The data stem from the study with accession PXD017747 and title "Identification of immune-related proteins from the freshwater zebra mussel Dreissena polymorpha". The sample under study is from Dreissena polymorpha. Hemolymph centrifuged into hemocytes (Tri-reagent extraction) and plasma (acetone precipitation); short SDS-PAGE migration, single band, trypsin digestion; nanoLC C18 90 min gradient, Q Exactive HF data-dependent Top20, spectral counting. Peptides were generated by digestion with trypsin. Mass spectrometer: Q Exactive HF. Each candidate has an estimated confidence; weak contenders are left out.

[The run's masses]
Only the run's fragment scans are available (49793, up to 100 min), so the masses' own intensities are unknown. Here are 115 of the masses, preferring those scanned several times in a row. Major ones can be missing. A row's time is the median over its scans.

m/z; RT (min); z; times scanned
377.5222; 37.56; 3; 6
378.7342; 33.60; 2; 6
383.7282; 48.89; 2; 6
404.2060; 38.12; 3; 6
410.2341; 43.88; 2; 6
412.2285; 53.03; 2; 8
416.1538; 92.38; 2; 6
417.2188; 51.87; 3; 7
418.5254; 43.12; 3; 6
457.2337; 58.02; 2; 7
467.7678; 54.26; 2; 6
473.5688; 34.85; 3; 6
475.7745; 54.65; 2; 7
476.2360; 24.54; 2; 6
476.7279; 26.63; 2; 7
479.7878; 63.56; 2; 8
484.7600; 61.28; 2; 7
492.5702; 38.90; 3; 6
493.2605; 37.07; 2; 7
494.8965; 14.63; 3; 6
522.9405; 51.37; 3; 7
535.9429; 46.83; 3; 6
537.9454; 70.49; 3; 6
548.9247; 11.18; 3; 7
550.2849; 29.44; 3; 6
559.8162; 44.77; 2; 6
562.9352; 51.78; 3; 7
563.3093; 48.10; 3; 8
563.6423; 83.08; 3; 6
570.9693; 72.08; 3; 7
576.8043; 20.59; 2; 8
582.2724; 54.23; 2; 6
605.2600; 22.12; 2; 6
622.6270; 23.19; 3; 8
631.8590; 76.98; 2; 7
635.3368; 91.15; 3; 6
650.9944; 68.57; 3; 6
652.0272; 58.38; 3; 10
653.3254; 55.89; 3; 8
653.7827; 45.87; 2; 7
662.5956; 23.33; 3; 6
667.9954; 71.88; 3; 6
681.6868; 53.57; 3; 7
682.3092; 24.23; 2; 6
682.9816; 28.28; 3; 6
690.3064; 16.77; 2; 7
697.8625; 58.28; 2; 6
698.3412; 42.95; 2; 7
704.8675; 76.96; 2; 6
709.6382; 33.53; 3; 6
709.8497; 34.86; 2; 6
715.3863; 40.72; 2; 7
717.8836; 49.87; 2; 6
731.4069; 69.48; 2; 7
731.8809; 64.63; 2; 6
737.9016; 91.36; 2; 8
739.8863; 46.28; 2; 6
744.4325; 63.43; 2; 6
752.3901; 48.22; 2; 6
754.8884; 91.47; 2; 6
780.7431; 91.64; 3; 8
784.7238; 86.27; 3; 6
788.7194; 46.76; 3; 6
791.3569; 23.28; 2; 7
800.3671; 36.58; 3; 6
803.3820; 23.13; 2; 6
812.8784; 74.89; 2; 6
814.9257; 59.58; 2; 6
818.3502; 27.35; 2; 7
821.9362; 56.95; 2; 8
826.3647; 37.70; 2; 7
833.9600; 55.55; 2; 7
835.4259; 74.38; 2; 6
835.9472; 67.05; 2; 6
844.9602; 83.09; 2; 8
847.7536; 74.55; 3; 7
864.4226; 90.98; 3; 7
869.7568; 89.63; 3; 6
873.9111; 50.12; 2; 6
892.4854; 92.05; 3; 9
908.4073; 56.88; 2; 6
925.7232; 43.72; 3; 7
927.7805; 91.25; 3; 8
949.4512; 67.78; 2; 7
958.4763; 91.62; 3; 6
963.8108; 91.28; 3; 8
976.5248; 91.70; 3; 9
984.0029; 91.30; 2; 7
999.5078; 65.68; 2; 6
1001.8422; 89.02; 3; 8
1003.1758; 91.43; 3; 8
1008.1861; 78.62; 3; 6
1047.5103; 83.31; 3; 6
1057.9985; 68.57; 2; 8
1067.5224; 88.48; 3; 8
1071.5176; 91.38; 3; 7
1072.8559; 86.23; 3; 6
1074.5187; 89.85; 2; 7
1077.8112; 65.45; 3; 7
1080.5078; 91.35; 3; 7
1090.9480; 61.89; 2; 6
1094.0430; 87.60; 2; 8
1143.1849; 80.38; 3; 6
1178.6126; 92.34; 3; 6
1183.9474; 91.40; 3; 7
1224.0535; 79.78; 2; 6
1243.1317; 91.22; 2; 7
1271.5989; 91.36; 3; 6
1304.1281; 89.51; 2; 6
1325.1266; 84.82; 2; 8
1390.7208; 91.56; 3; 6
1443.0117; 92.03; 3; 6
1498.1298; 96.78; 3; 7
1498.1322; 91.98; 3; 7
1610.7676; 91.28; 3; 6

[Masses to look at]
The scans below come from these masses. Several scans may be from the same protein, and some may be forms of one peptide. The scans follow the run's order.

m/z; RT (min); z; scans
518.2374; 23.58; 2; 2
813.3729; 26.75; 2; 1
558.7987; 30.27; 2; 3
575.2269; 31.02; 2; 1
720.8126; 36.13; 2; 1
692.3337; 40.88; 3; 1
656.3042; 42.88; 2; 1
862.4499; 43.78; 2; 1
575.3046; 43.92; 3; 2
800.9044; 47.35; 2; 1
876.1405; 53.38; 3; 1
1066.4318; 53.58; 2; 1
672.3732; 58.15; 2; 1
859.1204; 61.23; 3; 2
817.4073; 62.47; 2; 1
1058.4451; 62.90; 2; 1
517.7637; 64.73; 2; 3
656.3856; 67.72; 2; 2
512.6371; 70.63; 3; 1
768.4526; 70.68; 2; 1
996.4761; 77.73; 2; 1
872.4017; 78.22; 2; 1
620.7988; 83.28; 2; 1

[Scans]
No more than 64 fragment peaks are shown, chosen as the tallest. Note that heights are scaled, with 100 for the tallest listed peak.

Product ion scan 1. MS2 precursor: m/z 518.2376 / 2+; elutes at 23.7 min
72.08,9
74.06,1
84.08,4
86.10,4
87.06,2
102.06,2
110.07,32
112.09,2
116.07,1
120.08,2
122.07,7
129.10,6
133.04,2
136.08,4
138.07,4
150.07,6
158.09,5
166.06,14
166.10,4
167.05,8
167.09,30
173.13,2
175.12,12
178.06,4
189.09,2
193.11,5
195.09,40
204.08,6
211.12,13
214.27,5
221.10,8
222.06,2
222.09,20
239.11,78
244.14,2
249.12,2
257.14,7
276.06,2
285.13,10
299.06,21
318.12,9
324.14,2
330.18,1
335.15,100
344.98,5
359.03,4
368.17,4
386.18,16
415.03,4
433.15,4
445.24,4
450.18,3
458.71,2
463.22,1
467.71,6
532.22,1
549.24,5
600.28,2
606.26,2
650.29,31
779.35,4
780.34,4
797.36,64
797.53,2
Sequences that fit:
  THFTVDC[Carbamidomethyl]R - 99%
Labelled peaks: 175.12: y1, 335.15: y2, 450.18: y3, 549.24: y4, 650.29: y5, 797.36: y6, 467.71: y7++, 239.11: b2, 386.18: b3, 158.09: y1-NH3, 318.12: y2-NH3, 433.15: y3-NH3, 532.22: y4-NH3, 779.35: y6-H2O, 780.34: y6-NH3, 458.71: y7-H2O++, 221.10: b2-H2O, 368.17: b3-H2O, 74.06: a1, 211.12: a2, 249.12: internal FT, 257.14: internal HF-CO, 276.06: internal DC[Carbamidomethyl], 285.13: internal HF, 463.22: internal FTVD, 72.08: imm V, 110.07: imm H, 112.09: imm R-NH3, 120.08: imm F, 133.04: imm C(cam)

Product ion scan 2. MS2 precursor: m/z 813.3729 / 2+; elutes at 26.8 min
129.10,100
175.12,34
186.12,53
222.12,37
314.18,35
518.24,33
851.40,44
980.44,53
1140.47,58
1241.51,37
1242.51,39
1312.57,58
Sequences that fit:
  GKQATC[Carbamidomethyl]ESVFNNDR - 99%
Labelled peaks: 175.12: y1, 518.24: y4, 851.40: y7, 980.44: y8, 1140.47: y9, 1241.51: y10, 1312.57: y11, 186.12: b2, 314.18: b3, 1242.51: y10 isotope

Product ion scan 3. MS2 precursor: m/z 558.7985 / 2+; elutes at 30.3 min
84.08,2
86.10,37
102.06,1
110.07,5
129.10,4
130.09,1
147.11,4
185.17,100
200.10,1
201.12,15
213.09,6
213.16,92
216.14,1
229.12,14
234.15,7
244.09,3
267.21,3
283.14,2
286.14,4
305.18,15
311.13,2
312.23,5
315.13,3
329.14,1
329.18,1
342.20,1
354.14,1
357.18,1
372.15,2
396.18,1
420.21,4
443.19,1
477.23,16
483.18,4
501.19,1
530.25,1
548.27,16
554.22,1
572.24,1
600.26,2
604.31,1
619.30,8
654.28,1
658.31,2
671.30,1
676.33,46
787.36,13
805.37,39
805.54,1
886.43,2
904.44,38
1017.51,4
Sequences that fit:
  VLVEGAAGDASK - 99%
Labelled peaks: 147.11: y1, 234.15: y2, 305.18: y3, 420.21: y4, 477.23: y5, 548.27: y6, 619.30: y7, 676.33: y8, 805.37: y9, 904.44: y10, 1017.51: y11, 213.16: b2, 312.23: b3, 129.10: y1-H2O, 130.09: y1-NH3, 216.14: y2-H2O, 658.31: y8-H2O, 787.36: y9-H2O, 886.43: y10-H2O, 185.17: a2, 200.10: internal GAA, 201.12: internal VE-CO, 229.12: internal VE, 244.09: internal AGD, 286.14: internal VEG, 315.13: internal AAGD, 329.14: internal EGAA, 342.20: internal LVE, 357.18: internal VEGA, 84.08: imm K-NH3, 86.10: imm L/I, 102.06: imm E

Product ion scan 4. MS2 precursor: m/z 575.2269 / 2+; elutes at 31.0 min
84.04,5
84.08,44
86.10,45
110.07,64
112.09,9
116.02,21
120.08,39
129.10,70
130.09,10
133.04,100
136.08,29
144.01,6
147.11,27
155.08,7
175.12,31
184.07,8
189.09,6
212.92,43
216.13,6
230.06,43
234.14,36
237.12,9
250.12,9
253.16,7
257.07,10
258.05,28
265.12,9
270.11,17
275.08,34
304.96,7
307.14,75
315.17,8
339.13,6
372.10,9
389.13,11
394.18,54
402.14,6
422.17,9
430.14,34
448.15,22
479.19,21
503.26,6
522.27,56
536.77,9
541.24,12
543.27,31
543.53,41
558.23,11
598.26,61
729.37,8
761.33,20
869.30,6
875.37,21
Sequences that fit:
  C[Carbamidomethyl]NNYGFC[Carbamidomethyl]SK - 99%
Labelled peaks: 147.11: y1, 234.14: y2, 394.18: y3, 541.24: y4, 598.26: y5, 761.33: y6, 875.37: y7, 275.08: b2, 389.13: b3, 129.10: y1-H2O, 130.09: y1-NH3, 216.13: y2-H2O, 257.07: b2-H2O, 258.05: b2-NH3, 372.10: b3-NH3, 133.04: a1, 84.08: imm K-NH3, 120.08: imm F, 136.08: imm Y

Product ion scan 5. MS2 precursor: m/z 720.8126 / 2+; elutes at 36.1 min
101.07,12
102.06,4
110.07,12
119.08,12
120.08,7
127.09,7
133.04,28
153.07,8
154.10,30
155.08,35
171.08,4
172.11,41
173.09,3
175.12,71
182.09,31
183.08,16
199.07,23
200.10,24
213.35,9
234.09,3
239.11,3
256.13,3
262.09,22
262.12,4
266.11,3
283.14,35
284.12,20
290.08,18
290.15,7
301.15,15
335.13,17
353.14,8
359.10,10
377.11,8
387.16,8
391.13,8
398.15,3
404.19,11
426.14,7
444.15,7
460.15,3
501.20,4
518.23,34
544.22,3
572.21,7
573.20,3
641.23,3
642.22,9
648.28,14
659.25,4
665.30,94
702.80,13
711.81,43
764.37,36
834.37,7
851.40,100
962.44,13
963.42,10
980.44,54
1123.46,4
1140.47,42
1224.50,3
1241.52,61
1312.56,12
Against scan 2, this peptide measures about 185.12 Da lighter. Shared peaks include scan 2's y1, y4, y7, y8, y9, y10 and y11.
Sequences that fit:
  QATC[Carbamidomethyl]ESVFNNDR - 99%
Labelled peaks: 175.12: y1, 290.15: y2, 404.19: y3, 518.23: y4, 665.30: y5, 764.37: y6, 851.40: y7, 980.44: y8, 1140.47: y9, 1241.52: y10, 1312.56: y11, 200.10: b2, 301.15: b3, 387.16: y3-NH3, 501.20: y4-NH3, 648.28: y5-NH3, 834.37: y7-NH3, 962.44: y8-H2O, 963.42: y8-NH3, 1224.50: y10-NH3, 182.09: b2-H2O, 183.08: b2-NH3, 283.14: b3-H2O, 284.12: b3-NH3, 444.15: b4-NH3, 572.21: b5-H2O, 573.20: b5-NH3, 659.25: b6-H2O, 101.07: a1, 172.11: a2, 711.81: precursor-H2O++, 155.08: internal AT-H2O, 173.09: internal AT, 234.09: internal TC[Carbamidomethyl]-CO, 262.09: internal TC[Carbamidomethyl], 262.12: internal FN, 290.08: internal C[Carbamidomethyl]E, 359.10: internal C[Carbamidomethyl]ES-H2O, 377.11: internal C[Carbamidomethyl]ES, 391.13: internal TC[Carbamidomethyl]E, 102.06: imm E, 120.08: imm F, 133.04: imm C(cam)

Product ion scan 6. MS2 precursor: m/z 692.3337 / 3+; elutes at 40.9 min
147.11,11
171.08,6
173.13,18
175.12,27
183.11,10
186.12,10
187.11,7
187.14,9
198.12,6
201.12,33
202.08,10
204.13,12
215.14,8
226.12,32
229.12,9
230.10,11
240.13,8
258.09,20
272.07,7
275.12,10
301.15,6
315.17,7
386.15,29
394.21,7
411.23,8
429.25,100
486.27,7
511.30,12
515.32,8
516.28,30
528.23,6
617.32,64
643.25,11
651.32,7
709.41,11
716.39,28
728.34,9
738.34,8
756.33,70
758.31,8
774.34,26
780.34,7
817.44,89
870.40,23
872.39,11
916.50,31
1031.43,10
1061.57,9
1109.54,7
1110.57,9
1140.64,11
Sequences that fit:
  EC[Carbamidomethyl]GKADLPC[Carbamidomethyl]QVTVTSPQGK - 99%
Labelled peaks: 147.11: y1, 204.13: y2, 429.25: y4, 516.28: y5, 617.32: y6, 716.39: y7, 817.44: y8, 916.50: y9, 651.32: y12++, 774.34: b7, 1031.43: b9, 872.39: b16++, 186.12: y2-H2O, 187.11: y2-NH3, 315.17: y3-NH3, 411.23: y4-H2O, 272.07: b2-H2O, 528.23: b5-H2O, 643.25: b6-H2O, 756.33: b7-H2O, 173.13: internal VT-CO, 183.11: internal VT-H2O, 198.12: internal PQ-CO, 201.12: internal VT, 226.12: internal PQ, 229.12: internal DL, 230.10: internal PC[Carbamidomethyl]-CO, 258.09: internal PC[Carbamidomethyl], 386.15: internal PC[Carbamidomethyl]Q

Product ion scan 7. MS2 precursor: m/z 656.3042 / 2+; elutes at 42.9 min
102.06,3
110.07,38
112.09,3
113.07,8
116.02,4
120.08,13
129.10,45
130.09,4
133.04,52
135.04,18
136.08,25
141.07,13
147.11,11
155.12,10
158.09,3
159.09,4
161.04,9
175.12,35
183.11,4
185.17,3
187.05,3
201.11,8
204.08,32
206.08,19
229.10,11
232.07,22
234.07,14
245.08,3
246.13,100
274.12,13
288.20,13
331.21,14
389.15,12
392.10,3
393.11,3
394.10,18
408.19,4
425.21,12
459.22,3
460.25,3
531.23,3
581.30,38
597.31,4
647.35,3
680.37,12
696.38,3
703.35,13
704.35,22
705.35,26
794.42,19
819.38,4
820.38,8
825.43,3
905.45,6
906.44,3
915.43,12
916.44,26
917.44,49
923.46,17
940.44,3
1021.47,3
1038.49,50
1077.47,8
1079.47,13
Sequences that fit:
  C[Carbamidomethyl]IDENVGVYSR - 99%
Labelled peaks: 175.12: y1, 425.21: y3, 581.30: y5, 680.37: y6, 794.42: y7, 923.46: y8, 1038.49: y9, 274.12: b2, 389.15: b3, 158.09: y1-NH3, 408.19: y3-NH3, 905.45: y8-H2O, 133.04: a1, 246.13: a2, 245.08: internal DE, 102.06: imm E, 112.09: imm R-NH3, 136.08: imm Y

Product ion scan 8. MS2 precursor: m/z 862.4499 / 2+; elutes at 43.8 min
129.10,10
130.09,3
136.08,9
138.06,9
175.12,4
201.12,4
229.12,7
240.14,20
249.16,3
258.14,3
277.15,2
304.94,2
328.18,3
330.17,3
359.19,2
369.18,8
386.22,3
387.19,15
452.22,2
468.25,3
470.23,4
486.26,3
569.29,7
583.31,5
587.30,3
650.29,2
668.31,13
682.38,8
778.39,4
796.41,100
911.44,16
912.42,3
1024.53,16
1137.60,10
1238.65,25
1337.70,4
Sequences that fit:
  GTVEVTILDPSGHRDK - 90%
Labelled peaks: 796.41: y7, 911.44: y8, 1024.53: y9, 1137.60: y10, 1238.65: y11, 1337.70: y12, 258.14: b3, 387.19: b4, 486.26: b5, 587.30: b6, 129.10: y1-H2O, 130.09: y1-NH3, 778.39: y7-H2O, 240.14: b3-H2O, 369.18: b4-H2O, 468.25: b5-H2O, 569.29: b6-H2O, 682.38: b7-H2O, 359.19: a4, 201.12: internal TV, 229.12: internal VE, 328.18: internal VEV, 330.17: internal TVE

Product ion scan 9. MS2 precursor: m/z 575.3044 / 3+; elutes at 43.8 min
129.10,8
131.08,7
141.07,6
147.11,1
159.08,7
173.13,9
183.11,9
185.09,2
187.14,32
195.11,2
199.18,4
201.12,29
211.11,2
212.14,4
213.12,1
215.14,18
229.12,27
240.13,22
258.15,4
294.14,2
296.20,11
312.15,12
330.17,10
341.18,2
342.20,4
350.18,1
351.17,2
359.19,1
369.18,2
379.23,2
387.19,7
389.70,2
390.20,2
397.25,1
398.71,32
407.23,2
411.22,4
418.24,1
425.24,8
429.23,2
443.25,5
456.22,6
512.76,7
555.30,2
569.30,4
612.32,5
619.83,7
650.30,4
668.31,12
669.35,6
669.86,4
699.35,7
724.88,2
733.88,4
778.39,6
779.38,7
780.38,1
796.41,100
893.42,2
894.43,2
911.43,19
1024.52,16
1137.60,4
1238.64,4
The same neutral mass as scan 8, at another charge and at about the same time. Shared peaks include that scan's b3, b4, y7, y8, y9, y10 and y11.
Sequences that fit:
  GTVEVTILDPSGHRDK - 99%
Labelled peaks: 147.11: y1, 418.24: y3, 555.30: y4, 612.32: y5, 699.35: y6, 350.18: y6++, 796.41: y7, 398.71: y7++, 911.43: y8, 456.22: y8++, 1024.52: y9, 512.76: y9++, 1137.60: y10, 569.30: y10++, 1238.64: y11, 619.83: y11++, 733.88: y13++, 159.08: b2, 258.15: b3, 387.19: b4, 129.10: y1-H2O, 778.39: y7-H2O, 779.38: y7-NH3, 389.70: y7-H2O++, 893.42: y8-H2O, 724.88: y13-H2O++, 141.07: b2-H2O, 240.13: b3-H2O, 369.18: b4-H2O, 131.08: a2, 359.19: a4, 173.13: internal TV-CO, 183.11: internal TV-H2O, 185.09: internal PS, 187.14: internal TI-CO, 201.12: internal TV, 211.11: internal VE-H2O, 215.14: internal TI, 229.12: internal VE, 312.15: internal TVE-H2O, 330.17: internal TVE, 342.20: internal ILD, 429.23: internal TVEV, 443.25: internal EVTI, 650.30: internal PSGHRD

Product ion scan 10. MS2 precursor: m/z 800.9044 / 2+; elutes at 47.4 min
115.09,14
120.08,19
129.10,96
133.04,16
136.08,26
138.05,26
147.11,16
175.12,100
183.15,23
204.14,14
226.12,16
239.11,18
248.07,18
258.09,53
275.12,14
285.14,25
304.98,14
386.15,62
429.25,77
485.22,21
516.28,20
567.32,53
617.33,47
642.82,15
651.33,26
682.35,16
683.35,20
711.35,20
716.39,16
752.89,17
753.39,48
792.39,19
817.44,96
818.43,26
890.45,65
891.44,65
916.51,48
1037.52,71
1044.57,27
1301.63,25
Compared with scan 6, this peptide measures about 474.19 Da lighter. The peaks in common include that scan's y2, y4, y5, y6, y7, y8, y9 and y12++.
Sequences that fit:
  ADLPC[Carbamidomethyl]QVTVTSPQGK - 99%
Labelled peaks: 147.11: y1, 204.14: y2, 429.25: y4, 516.28: y5, 617.33: y6, 716.39: y7, 817.44: y8, 916.51: y9, 1044.57: y10, 1301.63: y12, 651.33: y12++, 129.10: y1-H2O, 642.82: y12-NH3++, 792.39: precursor-NH3++, 386.15: internal PC[Carbamidomethyl]Q, 485.22: internal PC[Carbamidomethyl]QV, 133.04: imm C(cam)

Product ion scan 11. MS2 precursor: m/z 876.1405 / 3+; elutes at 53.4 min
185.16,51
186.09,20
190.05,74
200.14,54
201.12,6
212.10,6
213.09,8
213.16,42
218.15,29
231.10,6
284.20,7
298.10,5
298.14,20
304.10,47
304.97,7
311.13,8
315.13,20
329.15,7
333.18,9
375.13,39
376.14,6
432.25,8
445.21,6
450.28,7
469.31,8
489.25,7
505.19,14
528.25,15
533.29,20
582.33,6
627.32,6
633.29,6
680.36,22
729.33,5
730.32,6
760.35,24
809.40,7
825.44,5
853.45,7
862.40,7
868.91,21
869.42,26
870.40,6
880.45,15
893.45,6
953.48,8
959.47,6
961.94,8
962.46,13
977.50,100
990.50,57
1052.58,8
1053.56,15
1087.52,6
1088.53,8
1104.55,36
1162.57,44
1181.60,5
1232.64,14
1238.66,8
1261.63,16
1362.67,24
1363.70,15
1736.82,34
Sequences that fit:
  VIAKGPGLEKDGVTVGQPAEFTVDAK - 99%
Labelled peaks: 218.15: y2, 333.18: y3, 432.25: y4, 533.29: y5, 680.36: y6, 809.40: y7, 880.45: y8, 977.50: y9, 489.25: y9++, 1162.57: y11, 1261.63: y12, 1362.67: y13, 213.16: b2, 284.20: b3, 469.31: b5, 200.14: y2-H2O, 201.12: y2-NH3, 959.47: y9-H2O, 1088.53: y10-NH3, 185.16: a2, 212.10: internal GPG, 298.14: internal PAE, 445.21: internal PAEF

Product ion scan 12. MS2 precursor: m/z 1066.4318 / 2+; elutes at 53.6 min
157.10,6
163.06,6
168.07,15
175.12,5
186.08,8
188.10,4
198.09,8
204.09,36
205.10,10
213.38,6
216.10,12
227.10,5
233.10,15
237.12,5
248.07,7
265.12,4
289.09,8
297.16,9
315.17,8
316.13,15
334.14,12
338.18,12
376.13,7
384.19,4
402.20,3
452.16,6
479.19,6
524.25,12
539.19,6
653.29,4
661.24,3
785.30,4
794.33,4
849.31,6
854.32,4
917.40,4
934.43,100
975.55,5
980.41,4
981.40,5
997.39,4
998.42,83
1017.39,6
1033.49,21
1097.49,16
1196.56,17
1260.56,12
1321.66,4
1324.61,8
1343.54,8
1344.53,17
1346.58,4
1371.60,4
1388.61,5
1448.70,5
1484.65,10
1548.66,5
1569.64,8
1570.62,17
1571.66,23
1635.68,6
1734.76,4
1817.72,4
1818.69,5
Sequences that fit:
  TMTYSC[Carbamidomethyl]QYVPTM[Oxidation]EGEYR - 90%
Labelled peaks: 175.12: y1, 338.18: y2, 524.25: y4, 653.29: y5, 998.42: y8, 1097.49: y9, 1260.56: y10, 1388.61: y11, 1635.68: y13, 233.10: b2, 334.14: b3, 934.43: y8-CH4SO, 980.41: y8-H2O, 981.40: y8-NH3, 1033.49: y9-CH4SO, 1196.56: y10-CH4SO, 1324.61: y11-CH4SO, 1484.65: y12-CH4SO, 316.13: b3-H2O, 479.19: b4-H2O, 854.32: b7-H2O, 205.10: a2, 376.13: internal SC[Carbamidomethyl]Q, 452.16: internal C[Carbamidomethyl]QY, 539.19: internal YSC[Carbamidomethyl]Q

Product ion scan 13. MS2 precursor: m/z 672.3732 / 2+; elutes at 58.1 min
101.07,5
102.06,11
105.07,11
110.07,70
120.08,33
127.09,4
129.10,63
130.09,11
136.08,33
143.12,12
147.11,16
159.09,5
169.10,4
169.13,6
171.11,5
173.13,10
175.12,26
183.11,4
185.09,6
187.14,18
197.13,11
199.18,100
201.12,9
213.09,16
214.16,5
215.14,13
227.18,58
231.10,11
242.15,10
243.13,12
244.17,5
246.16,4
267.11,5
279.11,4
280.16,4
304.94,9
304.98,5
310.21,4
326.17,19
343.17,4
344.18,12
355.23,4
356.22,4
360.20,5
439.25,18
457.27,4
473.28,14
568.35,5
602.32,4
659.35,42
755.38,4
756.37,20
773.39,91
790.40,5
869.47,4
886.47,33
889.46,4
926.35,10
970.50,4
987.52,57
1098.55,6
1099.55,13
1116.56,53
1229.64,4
Sequences that fit:
  LLETINGELNAR picked at isotope +1 - 99%
Labelled peaks: 175.12: y1, 246.16: y2, 360.20: y3, 473.28: y4, 602.32: y5, 659.35: y6, 773.39: y7, 886.47: y8, 987.52: y9, 1116.56: y10, 1229.64: y11, 227.18: b2, 356.22: b3, 457.27: b4, 343.17: y3-NH3, 755.38: y7-H2O, 756.37: y7-NH3, 970.50: y9-NH3, 1098.55: y10-H2O, 1099.55: y10-NH3, 439.25: b4-H2O, 199.18: a2, 187.14: internal TI-CO, 197.13: internal TI-H2O, 213.09: internal ET-H2O, 215.14: internal TI, 231.10: internal ET, 243.13: internal LE, 326.17: internal LET-H2O, 344.18: internal LET, 102.06: imm E

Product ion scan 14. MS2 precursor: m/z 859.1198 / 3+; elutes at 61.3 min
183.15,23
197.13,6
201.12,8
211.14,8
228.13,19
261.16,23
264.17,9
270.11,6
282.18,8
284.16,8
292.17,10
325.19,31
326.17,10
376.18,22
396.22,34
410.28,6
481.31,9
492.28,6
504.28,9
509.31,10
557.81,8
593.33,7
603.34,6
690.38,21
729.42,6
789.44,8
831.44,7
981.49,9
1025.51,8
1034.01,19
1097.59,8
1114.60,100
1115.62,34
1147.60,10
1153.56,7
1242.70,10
Sequences that fit:
  APLNITC[Carbamidomethyl]IDATYKPVEVSVKDNK - 99%
Labelled peaks: 261.16: y2, 376.18: y3, 504.28: y4, 603.34: y5, 690.38: y6, 789.44: y7, 1114.60: y10, 557.81: y10++, 1242.70: y11, 1034.01: y18++, 1147.60: y20++, 282.18: b3, 396.22: b4, 509.31: b5, 1097.59: y10-NH3, 1025.51: y18-NH3++, 264.17: b3-H2O, 492.28: b5-NH3, 593.33: b6-NH3, 1153.56: b11-NH3, 481.31: a5, 183.15: internal PL-CO, 211.14: internal PL, 228.13: internal LN, 292.17: internal YK, 325.19: internal PLN

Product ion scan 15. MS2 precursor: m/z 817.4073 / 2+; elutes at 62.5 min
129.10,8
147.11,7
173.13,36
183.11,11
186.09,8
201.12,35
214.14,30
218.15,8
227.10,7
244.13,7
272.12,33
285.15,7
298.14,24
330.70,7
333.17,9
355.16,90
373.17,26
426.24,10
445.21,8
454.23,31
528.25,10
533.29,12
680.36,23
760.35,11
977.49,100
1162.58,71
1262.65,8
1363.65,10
Against scan 11, the neutral mass is about 992.60 Da lighter. Shared peaks include that scan's y2, y3, y5, y6, y9 and y11.
Sequences that fit:
  DGVTVGQPAEFTVDAK - 99%
Labelled peaks: 147.11: y1, 218.15: y2, 333.17: y3, 533.29: y5, 680.36: y6, 977.49: y9, 1162.58: y11, 272.12: b3, 373.17: b4, 129.10: y1-H2O, 201.12: y2-NH3, 355.16: b4-H2O, 454.23: b5-H2O, 244.13: a3, 186.09: internal GQ, 285.15: internal VGQ, 298.14: internal PAE

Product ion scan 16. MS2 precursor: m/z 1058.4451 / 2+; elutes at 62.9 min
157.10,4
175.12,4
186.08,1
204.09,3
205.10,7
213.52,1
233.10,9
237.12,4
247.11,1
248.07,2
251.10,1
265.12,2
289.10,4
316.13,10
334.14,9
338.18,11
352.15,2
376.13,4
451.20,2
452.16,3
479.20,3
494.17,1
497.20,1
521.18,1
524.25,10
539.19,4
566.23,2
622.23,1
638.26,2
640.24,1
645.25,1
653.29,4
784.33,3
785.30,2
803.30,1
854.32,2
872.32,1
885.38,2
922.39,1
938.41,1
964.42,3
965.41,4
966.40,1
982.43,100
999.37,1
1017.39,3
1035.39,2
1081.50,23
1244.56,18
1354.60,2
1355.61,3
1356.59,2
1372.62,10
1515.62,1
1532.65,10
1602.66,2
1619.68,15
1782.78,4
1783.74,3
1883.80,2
Against scan 12, the neutral mass is about 15.97 Da lighter. The peaks in common include scan 12's b2, b3, y1, y2, y4 and y5. Moved by the same mass: scan 12's y8 to 982.43, y9 to 1081.50, y10 to 1244.56, y11 to 1372.62, y13 to 1619.68.
Sequences that fit:
  TMTYSC[Carbamidomethyl]QYVPTMEGEYR - 99%
Labelled peaks: 175.12: y1, 338.18: y2, 524.25: y4, 653.29: y5, 784.33: y6, 885.38: y7, 982.43: y8, 1081.50: y9, 1244.56: y10, 1372.62: y11, 1532.65: y12, 1619.68: y13, 1883.80: y15, 233.10: b2, 334.14: b3, 497.20: b4, 872.32: b7, 1035.39: b8, 964.42: y8-H2O, 965.41: y8-NH3, 1354.60: y11-H2O, 1355.61: y11-NH3, 1515.62: y12-NH3, 1602.66: y13-NH3, 316.13: b3-H2O, 479.20: b4-H2O, 566.23: b5-H2O, 854.32: b7-H2O, 1017.39: b8-H2O, 205.10: a2, 237.12: internal TY-CO, 247.11: internal TY-H2O, 248.07: internal SC[Carbamidomethyl], 251.10: internal YS, 265.12: internal TY, 289.10: internal C[Carbamidomethyl]Q, 352.15: internal TYS, 376.13: internal SC[Carbamidomethyl]Q, 452.16: internal C[Carbamidomethyl]QY, 539.19: internal YSC[Carbamidomethyl]Q, 645.25: internal PTMEGE

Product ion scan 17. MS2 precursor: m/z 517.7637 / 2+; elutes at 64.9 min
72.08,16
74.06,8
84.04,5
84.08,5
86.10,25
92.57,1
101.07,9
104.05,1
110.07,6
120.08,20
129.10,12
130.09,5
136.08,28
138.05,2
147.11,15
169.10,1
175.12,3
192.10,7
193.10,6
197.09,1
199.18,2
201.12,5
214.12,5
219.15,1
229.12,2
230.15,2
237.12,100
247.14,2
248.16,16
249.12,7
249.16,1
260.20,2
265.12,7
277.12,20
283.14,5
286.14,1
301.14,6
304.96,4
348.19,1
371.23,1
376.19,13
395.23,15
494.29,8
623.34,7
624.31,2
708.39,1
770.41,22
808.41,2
Sequences that fit:
  TYFEVFTK - 99%
Labelled peaks: 147.11: y1, 248.16: y2, 395.23: y3, 494.29: y4, 623.34: y5, 770.41: y6, 265.12: b2, 129.10: y1-H2O, 130.09: y1-NH3, 230.15: y2-H2O, 74.06: a1, 237.12: a2, 201.12: internal EV-CO, 219.15: internal VF-CO, 229.12: internal EV, 247.14: internal VF, 249.12: internal FT, 277.12: internal FE, 348.19: internal VFT, 376.19: internal FEV, 72.08: imm V, 84.04: imm E-H2O, 84.08: imm K-NH3, 120.08: imm F, 136.08: imm Y

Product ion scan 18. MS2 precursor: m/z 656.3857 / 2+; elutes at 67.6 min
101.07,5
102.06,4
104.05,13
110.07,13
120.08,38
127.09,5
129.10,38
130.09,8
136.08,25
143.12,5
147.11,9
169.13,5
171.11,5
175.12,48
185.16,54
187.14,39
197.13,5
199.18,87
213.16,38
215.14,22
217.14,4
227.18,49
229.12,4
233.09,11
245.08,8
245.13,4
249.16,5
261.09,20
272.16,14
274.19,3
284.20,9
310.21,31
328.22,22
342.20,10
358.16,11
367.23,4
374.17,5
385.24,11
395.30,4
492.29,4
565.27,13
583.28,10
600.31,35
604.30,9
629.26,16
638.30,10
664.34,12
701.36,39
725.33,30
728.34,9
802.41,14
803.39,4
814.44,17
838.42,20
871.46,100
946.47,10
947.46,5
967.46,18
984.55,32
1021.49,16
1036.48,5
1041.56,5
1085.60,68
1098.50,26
Sequences that fit:
  IITLGITPNVDR - 99%
Labelled peaks: 175.12: y1, 600.31: y5, 701.36: y6, 814.44: y7, 871.46: y8, 984.55: y9, 1085.60: y10, 227.18: b2, 328.22: b3, 583.28: y5-NH3, 310.21: b3-H2O, 199.18: a2, 143.12: internal LG-CO, 171.11: internal LG, 187.14: internal IT-CO, 197.13: internal IT-H2O, 215.14: internal IT, 272.16: internal TLG, 284.20: internal LGI, 385.24: internal ITLG

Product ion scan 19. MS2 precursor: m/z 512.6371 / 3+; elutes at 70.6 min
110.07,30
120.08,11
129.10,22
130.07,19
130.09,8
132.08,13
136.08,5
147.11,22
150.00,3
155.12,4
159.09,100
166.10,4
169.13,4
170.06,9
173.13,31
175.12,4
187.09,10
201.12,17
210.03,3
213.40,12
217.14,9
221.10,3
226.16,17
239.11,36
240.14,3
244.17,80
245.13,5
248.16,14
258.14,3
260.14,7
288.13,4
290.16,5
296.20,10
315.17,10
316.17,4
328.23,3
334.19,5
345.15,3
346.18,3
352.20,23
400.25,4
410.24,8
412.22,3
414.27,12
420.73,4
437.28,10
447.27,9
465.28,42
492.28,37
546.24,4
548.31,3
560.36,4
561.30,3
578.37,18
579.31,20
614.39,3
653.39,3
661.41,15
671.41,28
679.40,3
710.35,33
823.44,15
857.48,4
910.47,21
Sequences that fit:
  HTIIITWGTVGIPK - 99%
Labelled peaks: 147.11: y1, 244.17: y2, 414.27: y4, 614.39: y6, 671.41: y7, 857.48: y8, 239.11: b2, 352.20: b3, 465.28: b4, 578.37: b5, 129.10: y1-H2O, 130.09: y1-NH3, 226.16: y2-H2O, 653.39: y7-H2O, 420.73: y8-NH3++, 221.10: b2-H2O, 334.19: b3-H2O, 447.27: b4-H2O, 560.36: b5-H2O, 661.41: b6-H2O, 437.28: a4, 240.14: internal GTV-H2O, 258.14: internal GTV, 260.14: internal TW-CO, 288.13: internal TW, 315.17: internal GTVG, 110.07: imm H, 159.09: imm W
Likely interfering peptide: LSIMSPFTK/2 at m/z 512.28, with 201.12: b2, 248.16: y2, 492.28: y4, 579.31: y5, 710.35: y6, 823.44: y7, 910.47: y8

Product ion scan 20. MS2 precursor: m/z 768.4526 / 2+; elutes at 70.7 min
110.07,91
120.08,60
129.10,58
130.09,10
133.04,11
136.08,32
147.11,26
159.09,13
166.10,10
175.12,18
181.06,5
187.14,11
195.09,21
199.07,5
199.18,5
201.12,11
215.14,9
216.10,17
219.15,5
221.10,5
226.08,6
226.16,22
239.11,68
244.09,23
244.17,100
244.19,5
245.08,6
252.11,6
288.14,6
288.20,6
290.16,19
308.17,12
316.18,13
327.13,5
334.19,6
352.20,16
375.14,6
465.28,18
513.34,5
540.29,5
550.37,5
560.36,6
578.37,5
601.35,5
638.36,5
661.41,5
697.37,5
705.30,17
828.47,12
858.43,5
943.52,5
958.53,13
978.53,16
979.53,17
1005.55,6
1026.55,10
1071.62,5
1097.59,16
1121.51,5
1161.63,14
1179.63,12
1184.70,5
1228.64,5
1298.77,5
Same neutral mass as scan 19, at another charge and at about the same time. The peaks in common include scan 19's b2, b3, b4, b5, y1 and y2.
Sequences that fit:
  HTIIITWGTVGIPK - 99%
Labelled peaks: 147.11: y1, 244.17: y2, 513.34: y5, 958.53: y9, 1071.62: y10, 1184.70: y11, 239.11: b2, 352.20: b3, 465.28: b4, 578.37: b5, 1179.63: b11, 129.10: y1-H2O, 130.09: y1-NH3, 226.16: y2-H2O, 221.10: b2-H2O, 334.19: b3-H2O, 560.36: b5-H2O, 661.41: b6-H2O, 1005.55: b9-H2O, 1161.63: b11-H2O, 550.37: a5, 187.14: internal TI-CO, 201.12: internal TV, 215.14: internal TI, 288.14: internal TW, 110.07: imm H, 159.09: imm W

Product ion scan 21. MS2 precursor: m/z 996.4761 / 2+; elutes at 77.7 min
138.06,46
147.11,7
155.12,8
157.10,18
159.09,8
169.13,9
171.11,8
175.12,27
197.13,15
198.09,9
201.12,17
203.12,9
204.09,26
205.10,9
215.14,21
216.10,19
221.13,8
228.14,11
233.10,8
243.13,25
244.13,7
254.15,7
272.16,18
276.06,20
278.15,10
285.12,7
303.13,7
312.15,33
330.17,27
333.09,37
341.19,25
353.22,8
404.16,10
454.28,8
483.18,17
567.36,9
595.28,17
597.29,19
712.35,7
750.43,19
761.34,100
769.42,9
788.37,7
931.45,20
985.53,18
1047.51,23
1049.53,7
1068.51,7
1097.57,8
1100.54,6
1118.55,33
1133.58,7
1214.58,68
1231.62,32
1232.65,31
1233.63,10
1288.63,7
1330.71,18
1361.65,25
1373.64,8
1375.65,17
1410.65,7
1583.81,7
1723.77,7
Sequences that fit:
  QSSQSIFPWGLPSNDNSK - 90%
Labelled peaks: 147.11: y1, 761.34: y7, 931.45: y9, 1214.58: y11, 1361.65: y12, 216.10: b2, 303.13: b3, 1231.62: b11, 198.09: b2-H2O, 285.12: b3-H2O, 159.09: imm W

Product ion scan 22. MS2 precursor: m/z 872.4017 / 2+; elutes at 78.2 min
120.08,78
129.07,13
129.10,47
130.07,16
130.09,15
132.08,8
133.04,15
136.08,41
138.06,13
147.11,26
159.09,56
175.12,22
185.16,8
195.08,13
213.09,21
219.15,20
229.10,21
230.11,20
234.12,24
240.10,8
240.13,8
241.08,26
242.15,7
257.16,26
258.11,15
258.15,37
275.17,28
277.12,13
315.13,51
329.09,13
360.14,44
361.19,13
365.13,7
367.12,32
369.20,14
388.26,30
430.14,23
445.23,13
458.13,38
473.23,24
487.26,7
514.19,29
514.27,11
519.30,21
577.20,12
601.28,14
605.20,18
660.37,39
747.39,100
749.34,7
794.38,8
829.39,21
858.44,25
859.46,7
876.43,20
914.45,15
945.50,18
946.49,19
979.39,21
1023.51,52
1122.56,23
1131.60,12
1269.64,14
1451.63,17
Sequences that fit:
  QEGC[Carbamidomethyl]FVFEPMMIQK - 99%
Labelled peaks: 147.11: y1, 275.17: y2, 388.26: y3, 519.30: y4, 747.39: y6, 876.43: y7, 1023.51: y8, 1122.56: y9, 1269.64: y10, 258.11: b2, 315.13: b3, 129.10: y1-H2O, 130.09: y1-NH3, 257.16: y2-H2O, 258.15: y2-NH3, 240.10: b2-H2O, 241.08: b2-NH3, 458.13: b4-NH3, 605.20: b5-NH3, 979.39: b8-H2O, 1451.63: b12-H2O, 230.11: a2, 229.10: internal PM, 242.15: internal IQ, 277.12: internal FE, 360.14: internal PMM, 365.13: internal GC[Carbamidomethyl]F, 473.23: internal PMMI, 601.28: internal PMMIQ, 120.08: imm F, 133.04: imm C(cam)

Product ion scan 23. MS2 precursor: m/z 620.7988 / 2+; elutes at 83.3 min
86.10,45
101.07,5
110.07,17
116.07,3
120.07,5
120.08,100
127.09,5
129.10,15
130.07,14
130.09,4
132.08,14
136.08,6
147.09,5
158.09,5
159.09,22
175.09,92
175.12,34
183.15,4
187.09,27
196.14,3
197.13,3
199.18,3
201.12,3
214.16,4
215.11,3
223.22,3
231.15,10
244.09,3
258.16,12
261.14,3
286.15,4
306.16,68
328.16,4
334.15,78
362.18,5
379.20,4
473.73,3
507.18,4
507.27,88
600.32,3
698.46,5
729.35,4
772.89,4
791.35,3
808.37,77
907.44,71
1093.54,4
Sequences that fit:
  FWVWDGAFGR - 99%
Labelled peaks: 175.12: y1, 379.20: y3, 507.27: y5, 808.37: y7, 907.44: y8, 334.15: b2, 791.35: b6, 158.09: y1-NH3, 215.11: y2-NH3, 362.18: y3-NH3, 306.16: a2, 244.09: internal DGA, 258.16: internal WV-CO, 286.15: internal WV, 120.08: imm F, 159.09: imm W

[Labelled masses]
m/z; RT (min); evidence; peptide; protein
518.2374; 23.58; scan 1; THFTVDC[Carbamidomethyl]R; Uncharacterized protein (A0A9D4JN80)
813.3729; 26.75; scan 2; GKQATC[Carbamidomethyl]ESVFNNDR; Uncharacterized protein (A0A9D4JN80)
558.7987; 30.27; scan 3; VLVEGAAGDASK; Uncharacterized protein (A0A9D4JN80)
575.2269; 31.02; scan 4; C[Carbamidomethyl]NNYGFC[Carbamidomethyl]SK; Uncharacterized protein (A0A9D4L161)
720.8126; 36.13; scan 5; QATC[Carbamidomethyl]ESVFNNDR; Uncharacterized protein (A0A9D4JN80)
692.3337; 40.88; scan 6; EC[Carbamidomethyl]GKADLPC[Carbamidomethyl]QVTVTSPQGK; Uncharacterized protein (A0A9D4JN80)
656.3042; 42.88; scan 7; C[Carbamidomethyl]IDENVGVYSR; ENPP1-3/EXOG-like endonuclease/phosphodiesterase domain-containing protein (A0A9D4HG39)
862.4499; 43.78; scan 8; GTVEVTILDPSGHRDK; Uncharacterized protein (A0A9D4JN80)
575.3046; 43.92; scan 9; GTVEVTILDPSGHRDK; Uncharacterized protein (A0A9D4JN80)
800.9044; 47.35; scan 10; ADLPC[Carbamidomethyl]QVTVTSPQGK; Uncharacterized protein (A0A9D4JN80)
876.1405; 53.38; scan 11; VIAKGPGLEKDGVTVGQPAEFTVDAK; Uncharacterized protein (A0A9D4JN80)
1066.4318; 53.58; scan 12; TMTYSC[Carbamidomethyl]QYVPTM[Oxidation]EGEYR; Uncharacterized protein (A0A9D4JN80)
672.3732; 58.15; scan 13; LLETINGELNAR picked at isotope +1; ENPP1-3/EXOG-like endonuclease/phosphodiesterase domain-containing protein (A0A9D4HG39)
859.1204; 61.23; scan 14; APLNITC[Carbamidomethyl]IDATYKPVEVSVKDNK; Uncharacterized protein (A0A9D4JN80)
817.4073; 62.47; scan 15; DGVTVGQPAEFTVDAK; Uncharacterized protein (A0A9D4JN80)
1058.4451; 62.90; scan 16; TMTYSC[Carbamidomethyl]QYVPTMEGEYR; Uncharacterized protein (A0A9D4JN80)
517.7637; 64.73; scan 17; TYFEVFTK; Uncharacterized protein (A0A9D4JN80)
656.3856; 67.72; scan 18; IITLGITPNVDR; Uncharacterized protein (A0A9D4IRH2)
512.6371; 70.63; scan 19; HTIIITWGTVGIPK; Uncharacterized protein (A0A9D4JN80)
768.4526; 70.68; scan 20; HTIIITWGTVGIPK; Uncharacterized protein (A0A9D4JN80)
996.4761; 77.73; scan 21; QSSQSIFPWGLPSNDNSK; ENPP1-3/EXOG-like endonuclease/phosphodiesterase domain-containing protein (A0A9D4HG39)
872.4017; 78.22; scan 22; QEGC[Carbamidomethyl]FVFEPMMIQK; KY-like immunoglobulin-like domain-containing protein (A0A9D4LBM9)
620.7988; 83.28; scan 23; FWVWDGAFGR; ENPP1-3/EXOG-like endonuclease/phosphodiesterase domain-containing protein (A0A9D4HG39)

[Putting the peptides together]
- Scans 1, 2, 3, 5, 6, 8, 9, 10, 11, 12, 14, 15, 16, 17, 19 and 20: 13 peptides of Uncharacterized protein (DPMN_118122, A0A9D4JN80). These scans cover residues 98-128, 145-156, 175-182, 187-202, 450-475, 480-502, 518-531, 564-571 and 959-977 of its 3838 residues.
- Scans 7, 13, 21 and 23: 4 peptides of ENPP1-3/EXOG-like endonuclease/phosphodiesterase domain-containing protein (DPMN_104842, A0A9D4HG39). These scans cover residues 415-425, 560-577, 788-799 and 1775-1784 of its 2234 residues.